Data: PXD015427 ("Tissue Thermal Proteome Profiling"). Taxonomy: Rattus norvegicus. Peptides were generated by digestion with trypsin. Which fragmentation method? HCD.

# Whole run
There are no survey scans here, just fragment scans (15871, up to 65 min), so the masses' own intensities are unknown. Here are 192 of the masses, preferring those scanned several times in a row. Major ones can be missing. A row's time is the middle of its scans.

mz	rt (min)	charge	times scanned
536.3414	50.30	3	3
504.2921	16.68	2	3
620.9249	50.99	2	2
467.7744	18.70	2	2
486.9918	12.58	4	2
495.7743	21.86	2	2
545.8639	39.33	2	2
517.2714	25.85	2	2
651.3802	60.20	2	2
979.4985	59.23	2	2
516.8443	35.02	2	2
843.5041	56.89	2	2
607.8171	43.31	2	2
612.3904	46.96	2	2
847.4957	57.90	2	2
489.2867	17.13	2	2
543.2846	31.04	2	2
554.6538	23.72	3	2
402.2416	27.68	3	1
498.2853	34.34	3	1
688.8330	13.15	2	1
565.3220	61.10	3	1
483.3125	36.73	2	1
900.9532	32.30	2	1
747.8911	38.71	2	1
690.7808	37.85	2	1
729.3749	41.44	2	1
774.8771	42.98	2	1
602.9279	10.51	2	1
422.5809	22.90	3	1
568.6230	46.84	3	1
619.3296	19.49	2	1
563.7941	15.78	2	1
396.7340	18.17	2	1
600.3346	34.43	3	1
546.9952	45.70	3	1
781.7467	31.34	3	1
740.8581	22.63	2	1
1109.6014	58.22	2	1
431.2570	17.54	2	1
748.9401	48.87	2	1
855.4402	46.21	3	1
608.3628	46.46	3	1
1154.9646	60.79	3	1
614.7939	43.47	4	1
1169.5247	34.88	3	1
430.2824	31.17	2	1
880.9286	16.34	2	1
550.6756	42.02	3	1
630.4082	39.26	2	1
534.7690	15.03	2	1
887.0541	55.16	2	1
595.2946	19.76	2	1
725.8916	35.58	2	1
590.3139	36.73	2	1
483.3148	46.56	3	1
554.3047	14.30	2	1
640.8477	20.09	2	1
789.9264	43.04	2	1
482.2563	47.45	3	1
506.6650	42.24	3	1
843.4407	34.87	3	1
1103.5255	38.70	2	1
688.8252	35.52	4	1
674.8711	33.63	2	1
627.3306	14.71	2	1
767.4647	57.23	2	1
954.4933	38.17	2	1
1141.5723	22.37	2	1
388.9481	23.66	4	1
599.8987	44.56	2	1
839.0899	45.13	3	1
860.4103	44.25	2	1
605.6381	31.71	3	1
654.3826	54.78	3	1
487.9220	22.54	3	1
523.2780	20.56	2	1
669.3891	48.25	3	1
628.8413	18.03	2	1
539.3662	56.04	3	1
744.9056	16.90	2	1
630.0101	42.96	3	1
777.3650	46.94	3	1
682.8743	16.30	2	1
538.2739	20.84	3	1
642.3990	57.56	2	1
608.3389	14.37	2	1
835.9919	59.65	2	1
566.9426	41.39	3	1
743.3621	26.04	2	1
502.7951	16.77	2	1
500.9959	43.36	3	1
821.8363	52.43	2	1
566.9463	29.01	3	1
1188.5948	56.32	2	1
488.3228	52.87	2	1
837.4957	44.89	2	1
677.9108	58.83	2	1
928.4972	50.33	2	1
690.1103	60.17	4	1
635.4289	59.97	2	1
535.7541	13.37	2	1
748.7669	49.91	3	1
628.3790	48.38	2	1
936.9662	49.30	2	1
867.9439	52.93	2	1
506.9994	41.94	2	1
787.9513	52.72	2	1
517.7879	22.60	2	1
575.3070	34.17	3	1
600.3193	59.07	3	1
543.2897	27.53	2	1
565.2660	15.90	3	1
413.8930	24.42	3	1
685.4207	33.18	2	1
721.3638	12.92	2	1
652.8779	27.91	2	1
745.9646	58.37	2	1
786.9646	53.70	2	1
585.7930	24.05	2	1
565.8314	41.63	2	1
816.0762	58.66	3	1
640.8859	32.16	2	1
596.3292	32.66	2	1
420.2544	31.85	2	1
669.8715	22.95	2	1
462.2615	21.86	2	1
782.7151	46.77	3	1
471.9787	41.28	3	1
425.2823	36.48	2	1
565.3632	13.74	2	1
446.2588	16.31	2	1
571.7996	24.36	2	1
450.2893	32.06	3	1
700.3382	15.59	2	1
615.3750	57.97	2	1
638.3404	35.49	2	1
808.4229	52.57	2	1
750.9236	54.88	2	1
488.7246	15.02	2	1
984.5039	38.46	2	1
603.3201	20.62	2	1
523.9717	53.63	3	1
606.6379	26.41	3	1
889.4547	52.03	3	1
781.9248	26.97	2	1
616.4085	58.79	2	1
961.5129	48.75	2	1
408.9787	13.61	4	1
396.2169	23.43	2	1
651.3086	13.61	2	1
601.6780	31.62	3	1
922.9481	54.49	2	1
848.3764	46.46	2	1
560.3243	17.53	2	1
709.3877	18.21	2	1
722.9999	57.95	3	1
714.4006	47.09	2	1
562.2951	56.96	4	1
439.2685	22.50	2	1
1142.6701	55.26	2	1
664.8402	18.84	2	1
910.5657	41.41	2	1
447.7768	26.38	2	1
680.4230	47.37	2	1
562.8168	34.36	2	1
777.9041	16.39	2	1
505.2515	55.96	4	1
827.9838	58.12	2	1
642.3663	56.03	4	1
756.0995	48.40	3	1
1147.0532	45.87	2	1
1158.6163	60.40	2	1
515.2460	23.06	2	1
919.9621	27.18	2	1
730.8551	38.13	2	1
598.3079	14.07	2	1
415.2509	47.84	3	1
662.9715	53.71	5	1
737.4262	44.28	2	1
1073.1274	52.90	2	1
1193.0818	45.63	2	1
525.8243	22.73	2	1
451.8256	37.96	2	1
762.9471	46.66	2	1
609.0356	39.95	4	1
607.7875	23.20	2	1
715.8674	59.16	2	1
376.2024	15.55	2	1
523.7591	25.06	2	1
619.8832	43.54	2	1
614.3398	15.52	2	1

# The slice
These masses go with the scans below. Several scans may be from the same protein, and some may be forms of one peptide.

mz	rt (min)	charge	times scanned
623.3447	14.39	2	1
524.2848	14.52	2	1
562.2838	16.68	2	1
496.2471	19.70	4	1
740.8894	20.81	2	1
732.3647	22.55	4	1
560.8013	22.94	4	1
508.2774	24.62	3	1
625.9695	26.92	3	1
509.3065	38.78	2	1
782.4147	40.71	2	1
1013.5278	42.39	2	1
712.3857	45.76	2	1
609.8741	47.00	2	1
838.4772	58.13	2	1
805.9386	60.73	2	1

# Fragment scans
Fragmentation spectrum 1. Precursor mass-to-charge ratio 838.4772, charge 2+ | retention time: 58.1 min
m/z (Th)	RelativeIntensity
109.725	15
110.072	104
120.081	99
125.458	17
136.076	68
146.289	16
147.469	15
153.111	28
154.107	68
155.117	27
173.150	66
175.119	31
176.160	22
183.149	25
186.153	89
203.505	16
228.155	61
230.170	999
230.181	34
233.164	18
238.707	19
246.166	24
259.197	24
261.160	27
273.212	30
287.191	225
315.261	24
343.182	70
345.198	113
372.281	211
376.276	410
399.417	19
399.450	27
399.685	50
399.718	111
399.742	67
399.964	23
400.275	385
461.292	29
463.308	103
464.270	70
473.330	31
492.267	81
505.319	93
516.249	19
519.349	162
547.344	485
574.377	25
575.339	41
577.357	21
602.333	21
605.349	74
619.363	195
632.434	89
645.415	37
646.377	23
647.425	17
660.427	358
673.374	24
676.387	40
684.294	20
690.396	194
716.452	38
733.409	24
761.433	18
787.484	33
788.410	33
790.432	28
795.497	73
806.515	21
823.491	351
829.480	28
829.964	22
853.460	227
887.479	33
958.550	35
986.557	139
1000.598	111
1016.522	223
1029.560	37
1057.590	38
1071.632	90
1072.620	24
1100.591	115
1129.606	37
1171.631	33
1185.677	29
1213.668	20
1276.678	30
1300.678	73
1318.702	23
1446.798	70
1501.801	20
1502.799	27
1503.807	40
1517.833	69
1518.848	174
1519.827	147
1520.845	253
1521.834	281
Peak identities: 376.28 = y1 +K(tmt), 505.32 = y2 +E, 619.36 = y3 +N, 690.40 = y4 +A, 853.46 = y5 +Y, 1016.52 = y6 +Y, 1129.61 = y7 +L, 1276.68 = y8 +F, 287.19 = b1 +(tmt)-G, 400.28 = b2 +L, 547.34 = b3 +F, 660.43 = b4 +L, 823.49 = b5 +Y, 986.56 = b6 +Y, 1057.59 = b7 +A, 1171.63 = b8 +N, 1300.68 = b9 +E, 602.33 = y3-NH3, 673.37 = y4-NH3, 259.20 = a1, 372.28 = a2, 519.35 = a3, 632.43 = a4, 795.50 = a5, 829.96 = precursor-NH3++, 233.16 = int. LF-CO, 261.16 = int. LF, 120.08 = immonium F, 136.08 = immonium Y, 230.17 = cleaved tag
Sequence: (tmt)-GLFLYYANEK(tmt) (0.99)

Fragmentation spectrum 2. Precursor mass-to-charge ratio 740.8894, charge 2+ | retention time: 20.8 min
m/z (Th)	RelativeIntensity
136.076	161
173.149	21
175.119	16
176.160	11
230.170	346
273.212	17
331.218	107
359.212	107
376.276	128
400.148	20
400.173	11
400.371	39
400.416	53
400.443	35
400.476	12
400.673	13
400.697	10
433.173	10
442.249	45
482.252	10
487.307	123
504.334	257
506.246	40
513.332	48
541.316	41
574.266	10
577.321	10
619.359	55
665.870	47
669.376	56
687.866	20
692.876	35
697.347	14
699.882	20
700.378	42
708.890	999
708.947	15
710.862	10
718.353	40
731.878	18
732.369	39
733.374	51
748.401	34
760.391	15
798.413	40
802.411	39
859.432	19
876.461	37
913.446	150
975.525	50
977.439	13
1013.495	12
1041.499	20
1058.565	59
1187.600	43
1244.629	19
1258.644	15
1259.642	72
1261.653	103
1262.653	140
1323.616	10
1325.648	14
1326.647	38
Peak identities: 376.28 = y1 +K(tmt), 504.33 = y2 +Q, 619.36 = y3 +D, 748.40 = y4 +E, 876.46 = y5 +Q, 975.53 = y6 +V, 359.21 = b1 +(tmt)-E, 506.25 = b2 +M(ox), 733.37 = b4 +VQ, 977.44 = b6 +ED, 487.31 = y2-NH3, 859.43 = y5-NH3, 1058.57 = y7-CH4SO, 442.25 = b2-CH4SO, 541.32 = b3-CH4SO, 669.38 = b4-CH4SO, 798.41 = b5-CH4SO, 913.45 = b6-CH4SO, 1041.50 = b7-CH4SO, 331.22 = a1, 577.32 = a3, 708.89 = precursor-CH4SO++, 731.88 = precursor-H2O++, 732.37 = precursor-NH3++, 230.17 = cleaved tag
Sequence: (tmt)-EM(ox)VQEDQK(tmt) (0.99)

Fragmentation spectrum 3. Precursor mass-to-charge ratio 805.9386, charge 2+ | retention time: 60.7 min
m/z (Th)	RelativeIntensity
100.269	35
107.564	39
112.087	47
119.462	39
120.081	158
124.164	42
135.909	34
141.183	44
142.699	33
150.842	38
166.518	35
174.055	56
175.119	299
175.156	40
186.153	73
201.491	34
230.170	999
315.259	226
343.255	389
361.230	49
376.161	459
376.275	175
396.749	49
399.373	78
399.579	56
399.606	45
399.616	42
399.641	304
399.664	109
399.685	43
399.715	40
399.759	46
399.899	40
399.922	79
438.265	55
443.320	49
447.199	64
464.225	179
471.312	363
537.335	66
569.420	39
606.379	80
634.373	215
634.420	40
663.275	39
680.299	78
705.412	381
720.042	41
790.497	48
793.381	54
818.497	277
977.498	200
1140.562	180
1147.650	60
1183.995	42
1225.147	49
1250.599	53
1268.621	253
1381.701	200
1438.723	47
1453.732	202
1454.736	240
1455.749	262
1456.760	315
Peak identities: 175.12 = y1 +R, 464.23 = y3 +AW(diox), 680.30 = y5 +SE, 793.38 = y6 +I, 977.50 = y8 +AI, 1140.56 = y9 +Y, 1268.62 = y10 +Q, 343.26 = b1 +(tmt)-L, 471.31 = b2 +Q, 634.37 = b3 +Y, 705.41 = b4 +A, 818.50 = b5 +I, 1147.65 = b8 +ISE, 376.16 = y2-NH3, 447.20 = y3-NH3, 663.28 = y5-NH3, 1250.60 = y10-H2O, 315.26 = a1, 443.32 = a2, 606.38 = a3, 790.50 = a5, 112.09 = immonium R-NH3, 230.17 = cleaved tag
Sequence: (tmt)-LQYAIISEAW(diox)R (0.90)

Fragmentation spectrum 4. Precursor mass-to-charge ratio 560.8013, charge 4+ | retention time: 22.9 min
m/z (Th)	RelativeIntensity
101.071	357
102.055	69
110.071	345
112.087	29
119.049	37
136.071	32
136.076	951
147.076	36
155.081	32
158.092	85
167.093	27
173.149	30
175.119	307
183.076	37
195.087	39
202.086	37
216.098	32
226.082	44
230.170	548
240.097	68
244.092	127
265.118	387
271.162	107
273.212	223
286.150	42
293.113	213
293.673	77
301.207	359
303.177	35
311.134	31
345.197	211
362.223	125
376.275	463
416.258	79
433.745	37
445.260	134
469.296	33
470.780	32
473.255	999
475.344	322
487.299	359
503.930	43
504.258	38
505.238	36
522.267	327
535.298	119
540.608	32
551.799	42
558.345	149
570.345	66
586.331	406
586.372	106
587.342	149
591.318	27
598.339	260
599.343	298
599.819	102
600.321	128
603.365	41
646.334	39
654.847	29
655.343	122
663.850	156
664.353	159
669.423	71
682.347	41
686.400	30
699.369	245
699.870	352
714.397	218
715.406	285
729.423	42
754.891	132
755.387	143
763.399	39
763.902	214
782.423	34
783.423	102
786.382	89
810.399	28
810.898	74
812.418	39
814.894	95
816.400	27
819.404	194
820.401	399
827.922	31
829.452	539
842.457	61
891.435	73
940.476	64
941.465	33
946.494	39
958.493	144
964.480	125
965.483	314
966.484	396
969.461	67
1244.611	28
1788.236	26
Peak identities: 376.28 = y1 +K(tmt), 475.34 = y2 +V, 669.42 = y4 +GH, 470.78 = y6++ +RD, 535.30 = y7++ +E, 599.82 = y8++ +E, 663.85 = y9++ +Q, 699.37 = y10++ +A, 763.40 = y11++ +Q, 345.20 = b1 +(tmt)-D, 473.26 = b2 +Q, 714.40 = b4 +LQ, 842.46 = b5 +Q, 654.85 = y9-H2O++, 655.34 = y9-NH3++, 754.89 = y11-NH3++, 445.26 = a2, 558.35 = a3, 686.40 = a4, 101.07 = immonium Q, 102.06 = immonium E, 110.07 = immonium H, 112.09 = immonium R-NH3, 230.17 = cleaved tag, 600.32 = y8++ 13C, 664.35 = y9++ 13C, 699.87 = y10++ 13C, 715.41 = b4 13C, 755.39 = y11-NH3++ 13C, 763.90 = y11++ 13C
Sequence: (tmt)-DQLQQAQEERDGHVK(tmt) picked at isotope +1 (0.99)

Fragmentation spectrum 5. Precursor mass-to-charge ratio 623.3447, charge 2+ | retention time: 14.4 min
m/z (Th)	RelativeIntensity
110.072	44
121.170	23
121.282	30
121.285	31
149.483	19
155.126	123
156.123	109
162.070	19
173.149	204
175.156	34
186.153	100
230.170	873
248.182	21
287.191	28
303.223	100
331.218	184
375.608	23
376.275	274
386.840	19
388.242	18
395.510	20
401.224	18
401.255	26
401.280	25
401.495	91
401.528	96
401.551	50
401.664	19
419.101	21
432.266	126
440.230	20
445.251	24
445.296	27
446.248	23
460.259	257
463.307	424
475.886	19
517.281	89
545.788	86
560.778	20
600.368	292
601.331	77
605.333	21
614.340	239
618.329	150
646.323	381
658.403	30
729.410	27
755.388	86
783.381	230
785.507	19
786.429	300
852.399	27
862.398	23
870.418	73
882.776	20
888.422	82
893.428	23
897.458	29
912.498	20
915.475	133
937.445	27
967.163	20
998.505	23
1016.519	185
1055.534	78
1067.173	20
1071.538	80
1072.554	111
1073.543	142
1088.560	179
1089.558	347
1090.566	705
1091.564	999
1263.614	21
Peak identities: 376.28 = y1 +K(tmt), 463.31 = y2 +S, 600.37 = y3 +H, 729.41 = y4 +E, 786.43 = y5 +G, 915.48 = y6 +E, 331.22 = b1 +(tmt)-T, 460.26 = b2 +E, 517.28 = b3 +G, 646.32 = b4 +E, 783.38 = b5 +H, 870.42 = b6 +S, 445.30 = y2-H2O, 897.46 = y6-H2O, 852.40 = b6-H2O, 303.22 = a1, 432.27 = a2, 618.33 = a4, 755.39 = a5, 614.34 = precursor-H2O++, 110.07 = immonium H, 230.17 = cleaved tag
Sequence: (tmt)-TEGEHSK(tmt) (0.99)

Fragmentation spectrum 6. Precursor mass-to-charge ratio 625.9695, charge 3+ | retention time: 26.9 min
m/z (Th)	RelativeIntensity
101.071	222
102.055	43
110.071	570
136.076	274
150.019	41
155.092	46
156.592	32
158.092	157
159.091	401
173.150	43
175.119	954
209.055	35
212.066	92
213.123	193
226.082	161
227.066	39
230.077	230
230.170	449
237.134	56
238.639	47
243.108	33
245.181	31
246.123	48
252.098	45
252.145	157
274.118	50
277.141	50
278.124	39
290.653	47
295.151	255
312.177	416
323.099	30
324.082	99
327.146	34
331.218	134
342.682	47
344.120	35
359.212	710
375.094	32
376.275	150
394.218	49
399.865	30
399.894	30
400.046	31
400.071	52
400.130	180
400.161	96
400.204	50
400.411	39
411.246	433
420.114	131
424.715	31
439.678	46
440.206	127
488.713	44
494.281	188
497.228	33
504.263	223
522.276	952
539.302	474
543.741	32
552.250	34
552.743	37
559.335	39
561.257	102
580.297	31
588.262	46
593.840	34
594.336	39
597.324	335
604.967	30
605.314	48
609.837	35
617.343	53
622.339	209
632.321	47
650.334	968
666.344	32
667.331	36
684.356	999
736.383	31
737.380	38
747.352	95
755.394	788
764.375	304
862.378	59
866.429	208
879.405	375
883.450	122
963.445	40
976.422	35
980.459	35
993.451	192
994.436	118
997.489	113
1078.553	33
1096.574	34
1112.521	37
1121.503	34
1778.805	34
Peak identities: 175.12 = y1 +R, 312.18 = y2 +H, 156.59 = y2++, 411.25 = y3 +V, 597.32 = y4 +W, 684.36 = y5 +S, 342.68 = y5++, 755.39 = y6 +A, 883.45 = y7 +Q, 997.49 = y8 +N, 1112.52 = y9 +D, 359.21 = b1 +(tmt)-E, 522.28 = b2 +Y, 650.33 = b3 +Q, 764.38 = b4 +N, 879.41 = b5 +D, 993.45 = b6 +N, 1121.50 = b7 +Q, 158.09 = y1-NH3, 295.15 = y2-NH3, 394.22 = y3-NH3, 580.30 = y4-NH3, 290.65 = y4-NH3++, 666.34 = y5-H2O, 667.33 = y5-NH3, 737.38 = y6-H2O, 866.43 = y7-NH3, 980.46 = y8-NH3, 504.26 = b2-H2O, 632.32 = b3-H2O, 747.35 = b4-NH3, 862.38 = b5-NH3, 976.42 = b6-NH3, 331.22 = a1, 494.28 = a2, 622.34 = a3, 736.38 = a4, 230.08 = int. ND, 237.13 = int. VH, 243.11 = int. QN, 246.12 = int. SW-CO, 274.12 = int. SW, 344.12 = int. NDN, 101.07 = immonium Q, 102.06 = immonium E, 110.07 = immonium H, 136.08 = immonium Y, 159.09 = immonium W, 230.17 = cleaved tag
Sequence: (tmt)-EYQNDNQASWVHR (0.99)

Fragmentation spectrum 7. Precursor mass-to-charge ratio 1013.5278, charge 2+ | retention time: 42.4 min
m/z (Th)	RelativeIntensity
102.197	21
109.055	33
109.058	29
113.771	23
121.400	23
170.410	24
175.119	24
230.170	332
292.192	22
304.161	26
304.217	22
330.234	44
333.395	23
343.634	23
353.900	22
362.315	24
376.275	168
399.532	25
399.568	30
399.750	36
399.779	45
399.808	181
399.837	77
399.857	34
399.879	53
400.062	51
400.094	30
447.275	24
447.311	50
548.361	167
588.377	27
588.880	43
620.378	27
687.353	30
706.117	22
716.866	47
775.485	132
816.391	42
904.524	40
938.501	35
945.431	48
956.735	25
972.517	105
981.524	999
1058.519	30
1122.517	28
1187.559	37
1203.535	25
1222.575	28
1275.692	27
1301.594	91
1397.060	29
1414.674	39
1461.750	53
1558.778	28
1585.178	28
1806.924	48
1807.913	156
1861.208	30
Peak identities: 376.28 = y1 +K(tmt), 447.31 = y2 +A, 548.36 = y3 +T, 775.49 = y5 +NI, 904.52 = y6 +E, 1275.69 = y9 +EEL, 1122.52 = b8, 687.35 = b5-CH4SO, 816.39 = b6-CH4SO, 945.43 = b7-CH4SO, 1058.52 = b8-CH4SO, 1187.56 = b9-CH4SO, 1301.59 = b10-CH4SO, 447.28 = a3, 981.52 = precursor-CH4SO++, 230.17 = cleaved tag
Sequence: (tmt)-GSTM(ox)EEELENITAK(tmt) (0.90)

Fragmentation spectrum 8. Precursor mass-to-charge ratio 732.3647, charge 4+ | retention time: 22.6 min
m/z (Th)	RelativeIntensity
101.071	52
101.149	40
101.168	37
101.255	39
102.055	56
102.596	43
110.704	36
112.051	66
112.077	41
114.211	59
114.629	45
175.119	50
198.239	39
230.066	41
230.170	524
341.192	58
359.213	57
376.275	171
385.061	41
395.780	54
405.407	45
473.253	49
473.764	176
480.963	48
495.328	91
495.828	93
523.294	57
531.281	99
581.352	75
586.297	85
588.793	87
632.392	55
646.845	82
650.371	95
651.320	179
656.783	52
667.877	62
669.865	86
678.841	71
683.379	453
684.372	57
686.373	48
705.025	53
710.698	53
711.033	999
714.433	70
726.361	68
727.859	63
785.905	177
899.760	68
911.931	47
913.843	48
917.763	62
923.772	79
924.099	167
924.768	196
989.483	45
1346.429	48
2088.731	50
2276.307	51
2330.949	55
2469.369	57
Peak identities: 376.28 = y1 +K(tmt), 395.78 = y3++ +GK(tmt), 495.33 = y6++ +GAA, 581.35 = y8++ +GD, 359.21 = b1 +(tmt)-E, 473.76 = b4++ +K(tmt)DD, 531.28 = b5++ +D, 588.79 = b6++ +D, 727.86 = precursor-NH3++++, 102.06 = immonium E, 230.17 = cleaved tag, 495.83 = y6++ 13C
Sequence: (tmt)-EK(tmt)DDDDEDGDGDGDGAAGK(tmt)K(tmt) picked at isotope +1 (0.90)

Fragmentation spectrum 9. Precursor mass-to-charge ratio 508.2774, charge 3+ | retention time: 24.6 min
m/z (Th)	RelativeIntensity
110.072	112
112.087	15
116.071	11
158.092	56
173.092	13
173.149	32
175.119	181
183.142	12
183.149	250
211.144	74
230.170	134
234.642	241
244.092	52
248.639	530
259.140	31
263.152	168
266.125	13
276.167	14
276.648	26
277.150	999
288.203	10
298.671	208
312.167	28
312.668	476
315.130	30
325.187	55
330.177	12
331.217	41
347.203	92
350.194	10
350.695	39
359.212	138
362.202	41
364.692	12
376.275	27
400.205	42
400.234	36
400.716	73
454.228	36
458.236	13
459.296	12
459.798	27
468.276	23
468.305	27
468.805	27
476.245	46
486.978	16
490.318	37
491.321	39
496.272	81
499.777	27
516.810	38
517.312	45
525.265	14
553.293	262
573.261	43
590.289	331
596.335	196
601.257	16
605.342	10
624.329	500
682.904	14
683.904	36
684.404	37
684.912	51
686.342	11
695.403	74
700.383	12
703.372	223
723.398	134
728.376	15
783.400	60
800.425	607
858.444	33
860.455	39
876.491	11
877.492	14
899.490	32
Peak identities: 175.12 = y1 +R, 276.17 = y2 +T, 347.20 = y3 +A, 476.25 = y4 +E, 590.29 = y5 +N, 703.37 = y6 +L, 800.43 = y7 +P, 400.72 = y7++, 899.49 = y8 +V, 359.21 = b1 +(tmt)-E, 496.27 = b2 +H, 248.64 = b2++, 553.29 = b3 +G, 277.15 = b3++, 624.33 = b4 +A, 312.67 = b4++, 723.40 = b5 +V, 362.20 = b5++, 158.09 = y1-NH3, 259.14 = y2-NH3, 330.18 = y3-NH3, 458.24 = y4-H2O, 573.26 = y5-NH3, 686.34 = y6-NH3, 783.40 = y7-NH3, 331.22 = a1, 468.28 = a2, 596.34 = a4, 695.40 = a5, 173.09 = int. AT, 183.15 = int. PL-CO, 211.14 = int. PL, 244.09 = int. NE, 266.13 = int. HGA, 315.13 = int. NEA, 325.19 = int. PLN, 454.23 = int. PLNE, 525.27 = int. PLNEA, 110.07 = immonium H, 112.09 = immonium R-NH3, 230.17 = cleaved tag
Sequence: (tmt)-EHGAVPLNEATR (0.99)

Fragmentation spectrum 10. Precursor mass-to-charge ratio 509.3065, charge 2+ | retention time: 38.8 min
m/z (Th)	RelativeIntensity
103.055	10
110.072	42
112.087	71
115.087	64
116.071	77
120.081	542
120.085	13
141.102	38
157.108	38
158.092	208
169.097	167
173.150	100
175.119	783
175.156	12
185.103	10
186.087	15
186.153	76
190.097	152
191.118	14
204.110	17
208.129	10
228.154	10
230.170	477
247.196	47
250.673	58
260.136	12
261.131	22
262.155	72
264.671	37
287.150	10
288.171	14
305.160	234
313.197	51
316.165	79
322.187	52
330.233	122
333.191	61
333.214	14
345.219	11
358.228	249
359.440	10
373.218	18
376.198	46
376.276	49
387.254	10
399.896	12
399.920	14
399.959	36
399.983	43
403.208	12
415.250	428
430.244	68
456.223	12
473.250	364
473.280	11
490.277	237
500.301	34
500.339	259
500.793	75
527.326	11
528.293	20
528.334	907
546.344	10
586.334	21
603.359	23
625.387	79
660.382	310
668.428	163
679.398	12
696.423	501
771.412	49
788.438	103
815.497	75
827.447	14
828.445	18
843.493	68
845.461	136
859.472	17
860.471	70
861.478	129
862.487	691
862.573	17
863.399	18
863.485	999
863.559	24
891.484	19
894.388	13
Peak identities: 175.12 = y1 +R, 322.19 = y2 +F, 490.28 = y4 +PA, 603.36 = y5 +L, 660.38 = y6 +G, 358.23 = b1 +(tmt)-Q, 415.25 = b2 +G, 528.33 = b3 +L, 625.39 = b4 +P, 696.42 = b5 +A, 843.49 = b6 +F, 157.11 = y1-H2O, 158.09 = y1-NH3, 305.16 = y2-NH3, 376.20 = y3-NH3, 473.25 = y4-NH3, 586.33 = y5-NH3, 679.40 = b5-NH3, 330.23 = a1, 387.25 = a2, 500.34 = a3, 668.43 = a5, 815.50 = a6, 500.30 = precursor-H2O++, 500.79 = precursor-NH3++, 141.10 = int. PA-CO, 169.10 = int. PA, 316.17 = int. PAF, 112.09 = immonium R-NH3, 120.08 = immonium F, 230.17 = cleaved tag
Sequence: (tmt)-QGLPAFR (0.99)

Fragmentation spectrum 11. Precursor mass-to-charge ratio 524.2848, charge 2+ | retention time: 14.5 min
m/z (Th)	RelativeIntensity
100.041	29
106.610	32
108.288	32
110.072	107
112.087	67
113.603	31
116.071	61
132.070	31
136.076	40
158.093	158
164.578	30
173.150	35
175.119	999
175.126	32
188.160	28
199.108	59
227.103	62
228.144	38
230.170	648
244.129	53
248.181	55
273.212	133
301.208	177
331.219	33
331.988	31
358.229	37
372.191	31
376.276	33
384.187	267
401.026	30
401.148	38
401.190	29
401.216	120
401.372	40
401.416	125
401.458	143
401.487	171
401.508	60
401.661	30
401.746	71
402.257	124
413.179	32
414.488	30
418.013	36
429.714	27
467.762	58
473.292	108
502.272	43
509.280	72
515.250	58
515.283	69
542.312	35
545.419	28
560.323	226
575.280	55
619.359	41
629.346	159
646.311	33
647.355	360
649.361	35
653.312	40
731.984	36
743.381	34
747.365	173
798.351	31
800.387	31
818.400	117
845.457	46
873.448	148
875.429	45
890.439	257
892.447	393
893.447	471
Peak identities: 175.12 = y1 +R, 401.22 = y3 +PE, 575.28 = y5 +SS, 646.31 = y6 +A, 747.37 = y7 +T, 301.21 = b1 +(tmt)-A, 402.26 = b2 +T, 473.29 = b3 +A, 560.32 = b4 +S, 647.36 = b5 +S, 873.45 = b7 +PE, 158.09 = y1-NH3, 384.19 = y3-NH3, 542.31 = b4-H2O, 629.35 = b5-H2O, 273.21 = a1, 619.36 = a5, 845.46 = a7, 515.28 = precursor-H2O++, 199.11 = int. PE-CO, 227.10 = int. PE, 112.09 = immonium R-NH3, 230.17 = cleaved tag
Sequence: (tmt)-ATASSPER (0.99)

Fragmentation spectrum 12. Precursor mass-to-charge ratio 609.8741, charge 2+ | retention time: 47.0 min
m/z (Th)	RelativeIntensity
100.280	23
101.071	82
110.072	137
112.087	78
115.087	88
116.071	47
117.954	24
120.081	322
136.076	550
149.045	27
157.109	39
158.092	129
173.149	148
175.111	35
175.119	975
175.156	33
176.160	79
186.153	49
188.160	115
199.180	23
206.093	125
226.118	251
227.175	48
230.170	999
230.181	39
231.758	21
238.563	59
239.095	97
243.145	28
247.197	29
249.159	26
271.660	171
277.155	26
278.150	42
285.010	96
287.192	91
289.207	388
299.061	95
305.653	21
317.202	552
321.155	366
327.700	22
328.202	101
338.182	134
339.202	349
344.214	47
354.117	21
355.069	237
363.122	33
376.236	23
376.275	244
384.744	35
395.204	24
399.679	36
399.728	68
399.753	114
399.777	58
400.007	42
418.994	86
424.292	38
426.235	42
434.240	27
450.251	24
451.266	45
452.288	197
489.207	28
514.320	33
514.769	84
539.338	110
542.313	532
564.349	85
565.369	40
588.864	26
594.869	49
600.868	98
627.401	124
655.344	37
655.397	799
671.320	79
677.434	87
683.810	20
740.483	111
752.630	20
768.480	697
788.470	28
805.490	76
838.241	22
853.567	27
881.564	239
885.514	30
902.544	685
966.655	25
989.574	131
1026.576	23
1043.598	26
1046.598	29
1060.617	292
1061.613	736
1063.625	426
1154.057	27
Peak identities: 175.12 = y1 +R, 338.18 = y2 +Y, 451.27 = y3 +I, 564.35 = y4 +L, 677.43 = y5 +L, 805.49 = y6 +Q, 902.54 = y7 +P, 317.20 = b1 +(tmt)-S, 542.31 = b3 +PQ, 655.40 = b4 +L, 768.48 = b5 +L, 881.56 = b6 +I, 157.11 = y1-H2O, 158.09 = y1-NH3, 321.16 = y2-NH3, 434.24 = y3-NH3, 788.47 = y6-NH3, 885.51 = y7-NH3, 289.21 = a1, 514.32 = a3, 627.40 = a4, 740.48 = a5, 853.57 = a6, 600.87 = precursor-H2O++, 199.18 = int. LL-CO, 226.12 = int. PQ, 227.18 = int. LL, 249.16 = int. IY-CO, 277.16 = int. IY, 339.20 = int. PQL, 452.29 = int. PQLL, 565.37 = int. PQLLI, 101.07 = immonium Q, 112.09 = immonium R-NH3, 136.08 = immonium Y, 230.17 = cleaved tag
Sequence: (tmt)-SPQLLIYR (0.50) or (tmt)-SPQILIYR (0.50)
Mass alone cannot separate the I and L versions.

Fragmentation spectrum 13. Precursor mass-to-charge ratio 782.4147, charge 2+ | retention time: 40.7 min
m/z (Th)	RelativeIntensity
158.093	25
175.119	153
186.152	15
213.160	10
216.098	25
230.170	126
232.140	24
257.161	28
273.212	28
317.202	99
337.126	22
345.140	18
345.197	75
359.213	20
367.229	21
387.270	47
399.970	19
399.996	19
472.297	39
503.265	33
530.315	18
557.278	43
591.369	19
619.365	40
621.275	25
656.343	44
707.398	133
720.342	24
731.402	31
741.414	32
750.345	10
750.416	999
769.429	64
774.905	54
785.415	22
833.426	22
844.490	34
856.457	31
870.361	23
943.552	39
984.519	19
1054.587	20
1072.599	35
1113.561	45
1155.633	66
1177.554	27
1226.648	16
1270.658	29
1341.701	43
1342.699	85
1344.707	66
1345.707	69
Peak identities: 175.12 = y1 +R, 387.27 = y3 +IV, 731.40 = y6 +SQE, 844.49 = y7 +L, 943.55 = y8 +V, 1072.60 = y9 +E, 345.20 = b1 +(tmt)-D, 621.28 = b3 +M(ox)E, 720.34 = b4 +V, 833.43 = b5 +L, 1177.55 = b8 +SQE, 158.09 = y1-NH3, 257.16 = y2-NH3, 1054.59 = y9-H2O, 1155.63 = y10-CH4SO, 557.28 = b3-CH4SO, 656.34 = b4-CH4SO, 769.43 = b5-CH4SO, 856.46 = b6-CH4SO, 984.52 = b7-CH4SO, 1113.56 = b8-CH4SO, 1226.65 = b9-CH4SO, 317.20 = a1, 750.42 = precursor-CH4SO++, 345.14 = int. SQE, 230.17 = cleaved tag
Sequence: (tmt)-DM(ox)EVLSQEIVR (0.99)

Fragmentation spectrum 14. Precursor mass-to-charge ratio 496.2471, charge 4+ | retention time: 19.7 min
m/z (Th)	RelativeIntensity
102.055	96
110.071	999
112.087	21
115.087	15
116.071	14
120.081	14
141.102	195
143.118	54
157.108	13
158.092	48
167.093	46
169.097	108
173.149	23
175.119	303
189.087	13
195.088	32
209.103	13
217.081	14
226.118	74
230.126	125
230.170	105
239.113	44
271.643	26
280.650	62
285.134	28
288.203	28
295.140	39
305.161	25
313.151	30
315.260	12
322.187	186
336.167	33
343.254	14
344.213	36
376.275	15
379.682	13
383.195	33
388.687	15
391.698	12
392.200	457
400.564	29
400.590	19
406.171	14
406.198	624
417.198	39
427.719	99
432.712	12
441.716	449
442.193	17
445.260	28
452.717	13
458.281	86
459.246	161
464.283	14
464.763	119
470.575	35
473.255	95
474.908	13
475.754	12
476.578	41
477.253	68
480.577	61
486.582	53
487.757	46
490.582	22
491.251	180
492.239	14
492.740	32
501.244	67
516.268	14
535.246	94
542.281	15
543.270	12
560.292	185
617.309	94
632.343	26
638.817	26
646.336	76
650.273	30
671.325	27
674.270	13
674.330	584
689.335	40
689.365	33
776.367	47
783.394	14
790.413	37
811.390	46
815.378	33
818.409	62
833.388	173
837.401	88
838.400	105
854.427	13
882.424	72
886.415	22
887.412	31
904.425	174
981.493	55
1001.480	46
Peak identities: 175.12 = y1 +R, 322.19 = y2 +F, 459.25 = y3 +H, 230.13 = y3++, 280.65 = y4++ +T, 689.34 = y5 +E, 776.37 = y6 +S, 388.69 = y6++, 833.39 = y7 +G, 417.20 = y7++, 904.43 = y8 +A, 452.72 = y8++, 1001.48 = y9 +P, 501.24 = y9++, 344.21 = b1 +(tmt)-N, 473.26 = b2 +E, 560.29 = b3 +S, 617.31 = b4 +G, 674.33 = b5 +G, 811.39 = b6 +H, 406.20 = b6++, 882.42 = b7 +A, 441.72 = b7++, 981.49 = b8 +V, 491.25 = b8++, 157.11 = y1-H2O, 158.09 = y1-NH3, 305.16 = y2-NH3, 271.64 = y4-H2O++, 671.33 = y5-H2O, 336.17 = y5-H2O++, 379.68 = y6-H2O++, 815.38 = y7-H2O, 886.42 = y8-H2O, 492.24 = y9-H2O++, 542.28 = b3-H2O, 432.71 = b7-H2O++, 445.26 = a2, 646.34 = a5, 783.39 = a6, 854.43 = a7, 141.10 = int. PA-CO, 167.09 = int. GH-CO, 169.10 = int. PA, 189.09 = int. ES-CO, 195.09 = int. GH, 209.10 = int. HA, 217.08 = int. ES, 226.12 = int. PAG, 239.11 = int. TH, 285.13 = int. HF, 313.15 = int. PAGS, 442.19 = int. PAGSE, 102.06 = immonium E, 110.07 = immonium H, 112.09 = immonium R-NH3, 120.08 = immonium F, 230.17 = cleaved tag
Sequence: (tmt)-NESGGHAVPAGSETHFR (0.99)

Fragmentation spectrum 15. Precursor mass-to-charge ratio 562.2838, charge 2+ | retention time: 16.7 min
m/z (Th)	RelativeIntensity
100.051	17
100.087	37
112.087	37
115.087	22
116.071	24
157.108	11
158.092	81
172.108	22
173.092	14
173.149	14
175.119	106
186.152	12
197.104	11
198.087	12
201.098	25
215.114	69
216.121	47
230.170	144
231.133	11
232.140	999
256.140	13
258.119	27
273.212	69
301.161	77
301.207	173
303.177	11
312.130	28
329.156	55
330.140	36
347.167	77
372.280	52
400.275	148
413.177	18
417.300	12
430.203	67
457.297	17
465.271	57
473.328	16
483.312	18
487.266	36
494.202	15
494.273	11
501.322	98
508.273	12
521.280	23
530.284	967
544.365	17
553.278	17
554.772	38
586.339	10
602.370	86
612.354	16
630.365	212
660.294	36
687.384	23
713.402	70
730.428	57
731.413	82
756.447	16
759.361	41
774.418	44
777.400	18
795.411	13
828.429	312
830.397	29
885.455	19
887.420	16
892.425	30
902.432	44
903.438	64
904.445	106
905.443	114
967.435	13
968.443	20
Peak identities: 175.12 = y1 +R, 232.14 = y2 +G, 347.17 = y3 +N(deam), 494.20 = y4 +M(ox), 301.21 = b1 +(tmt)-A, 400.28 = b2 +V, 501.32 = b3 +T, 630.37 = b4 +E, 777.40 = b5 +M(ox), 892.43 = b6 +N(deam), 157.11 = y1-H2O, 158.09 = y1-NH3, 215.11 = y2-NH3, 329.16 = y3-H2O, 330.14 = y3-NH3, 430.20 = y4-CH4SO, 660.29 = y6-CH4SO, 759.36 = y7-CH4SO, 483.31 = b3-H2O, 612.35 = b4-H2O, 713.40 = b5-CH4SO, 828.43 = b6-CH4SO, 885.46 = b7-CH4SO, 273.21 = a1, 372.28 = a2, 473.33 = a3, 602.37 = a4, 530.28 = precursor-CH4SO++, 553.28 = precursor-H2O++, 112.09 = immonium R-NH3, 230.17 = cleaved tag
Sequence: (tmt)-AVTEM(ox)N(deam)GR (0.99)

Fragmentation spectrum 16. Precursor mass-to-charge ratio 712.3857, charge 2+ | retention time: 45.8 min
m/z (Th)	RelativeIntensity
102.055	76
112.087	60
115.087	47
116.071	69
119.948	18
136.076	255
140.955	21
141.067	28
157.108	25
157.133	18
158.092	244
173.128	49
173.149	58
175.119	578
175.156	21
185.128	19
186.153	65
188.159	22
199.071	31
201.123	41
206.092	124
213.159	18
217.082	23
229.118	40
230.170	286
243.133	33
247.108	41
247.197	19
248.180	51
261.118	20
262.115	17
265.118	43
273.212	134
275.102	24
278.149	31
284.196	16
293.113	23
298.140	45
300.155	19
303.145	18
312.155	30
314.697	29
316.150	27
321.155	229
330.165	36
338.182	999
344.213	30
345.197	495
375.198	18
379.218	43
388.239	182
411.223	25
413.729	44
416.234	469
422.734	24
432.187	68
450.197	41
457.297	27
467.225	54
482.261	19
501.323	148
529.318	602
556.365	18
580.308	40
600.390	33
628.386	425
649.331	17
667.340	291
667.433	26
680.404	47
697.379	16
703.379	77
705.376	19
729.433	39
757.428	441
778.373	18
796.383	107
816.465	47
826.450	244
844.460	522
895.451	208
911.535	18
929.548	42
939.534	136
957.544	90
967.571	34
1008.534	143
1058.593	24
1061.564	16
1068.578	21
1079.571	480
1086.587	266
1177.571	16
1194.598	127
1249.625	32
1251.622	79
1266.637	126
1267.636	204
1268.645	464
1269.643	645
Peak identities: 175.12 = y1 +R, 338.18 = y2 +Y, 467.23 = y3 +E, 580.31 = y4 +I, 667.34 = y5 +S, 796.38 = y6 +E, 895.45 = y7 +V, 1008.53 = y8 +I, 1079.57 = y9 +A, 345.20 = b1 +(tmt)-D, 416.23 = b2 +A, 529.32 = b3 +I, 628.39 = b4 +V, 757.43 = b5 +E, 844.46 = b6 +S, 957.54 = b7 +I, 1086.59 = b8 +E, 157.11 = y1-H2O, 158.09 = y1-NH3, 321.16 = y2-NH3, 450.20 = y3-NH3, 649.33 = y5-H2O, 778.37 = y6-H2O, 1061.56 = y9-H2O, 826.45 = b6-H2O, 939.53 = b7-H2O, 1068.58 = b8-H2O, 388.24 = a2, 501.32 = a3, 600.39 = a4, 729.43 = a5, 816.47 = a6, 929.55 = a7, 1058.59 = a8, 703.38 = precursor-H2O++, 157.13 = int. AI-CO, 173.13 = int. SI-CO, 185.13 = int. AI, 199.07 = int. ES-H2O, 201.12 = int. SI, 213.16 = int. IV, 217.08 = int. ES, 229.12 = int. VE, 243.13 = int. IE, 265.12 = int. EY-CO, 275.10 = int. EY-H2O, 284.20 = int. AIV, 293.11 = int. EY, 298.14 = int. VES-H2O, 312.16 = int. ESI-H2O, 316.15 = int. VES, 330.17 = int. ESI, 102.06 = immonium E, 112.09 = immonium R-NH3, 136.08 = immonium Y, 230.17 = cleaved tag
Sequence: (tmt)-DAIVESIEYR (0.99)

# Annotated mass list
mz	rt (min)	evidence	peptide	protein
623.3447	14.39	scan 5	(tmt)-TEGEHSK(tmt)	Tiprl
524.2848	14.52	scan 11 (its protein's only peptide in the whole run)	(tmt)-ATASSPER	Stard7 (rests on one peptide)
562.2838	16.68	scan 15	(tmt)-AVTEM(ox)N(deam)GR	Pabpc1
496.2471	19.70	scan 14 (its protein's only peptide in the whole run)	(tmt)-NESGGHAVPAGSETHFR	Bola1 (rests on one peptide)
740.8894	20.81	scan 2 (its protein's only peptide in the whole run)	(tmt)-EM(ox)VQEDQK(tmt)	Gga1 (rests on one peptide)
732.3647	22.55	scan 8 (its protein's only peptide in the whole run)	(tmt)-EK(tmt)DDDDEDGDGDGDGAAGK(tmt)K(tmt) picked at isotope +1	Metap2 (rests on one peptide)
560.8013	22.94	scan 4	(tmt)-DQLQQAQEERDGHVK(tmt) picked at isotope +1	Gripap1
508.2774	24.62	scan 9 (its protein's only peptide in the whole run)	(tmt)-EHGAVPLNEATR	Ubxn2b (rests on one peptide)
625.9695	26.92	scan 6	(tmt)-EYQNDNQASWVHR	Pla2g4a
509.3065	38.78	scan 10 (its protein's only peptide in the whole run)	(tmt)-QGLPAFR	Crtap (rests on one peptide)
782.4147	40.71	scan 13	(tmt)-DM(ox)EVLSQEIVR	Gripap1
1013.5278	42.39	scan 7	(tmt)-GSTM(ox)EEELENITAK(tmt)	Pla2g4a
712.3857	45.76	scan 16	(tmt)-DAIVESIEYR	Pla2g4a
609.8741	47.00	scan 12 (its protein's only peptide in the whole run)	(tmt)-SPQLLIYR (I or L uncertain)	Ig-like domain-containing protein (A0A8I6ABH0) (rests on one peptide)
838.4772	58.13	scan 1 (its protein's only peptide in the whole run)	(tmt)-GLFLYYANEK(tmt)	Skap1 (rests on one peptide)
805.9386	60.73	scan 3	(tmt)-LQYAIISEAW(diox)R	Cryl1

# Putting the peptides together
- Scans 4 and 13: 2 peptides of GRIP1-associated protein 1 (Gripap1, Q9JHZ4). These scans cover residues 566-580 and 808-818 of its 837 residues.
- Scans 6, 7 and 16: 3 peptides of Cytosolic phospholipase A2 (Pla2g4a, P50393). These scans cover residues 414-427, 455-467 and 710-719 of its 752 residues.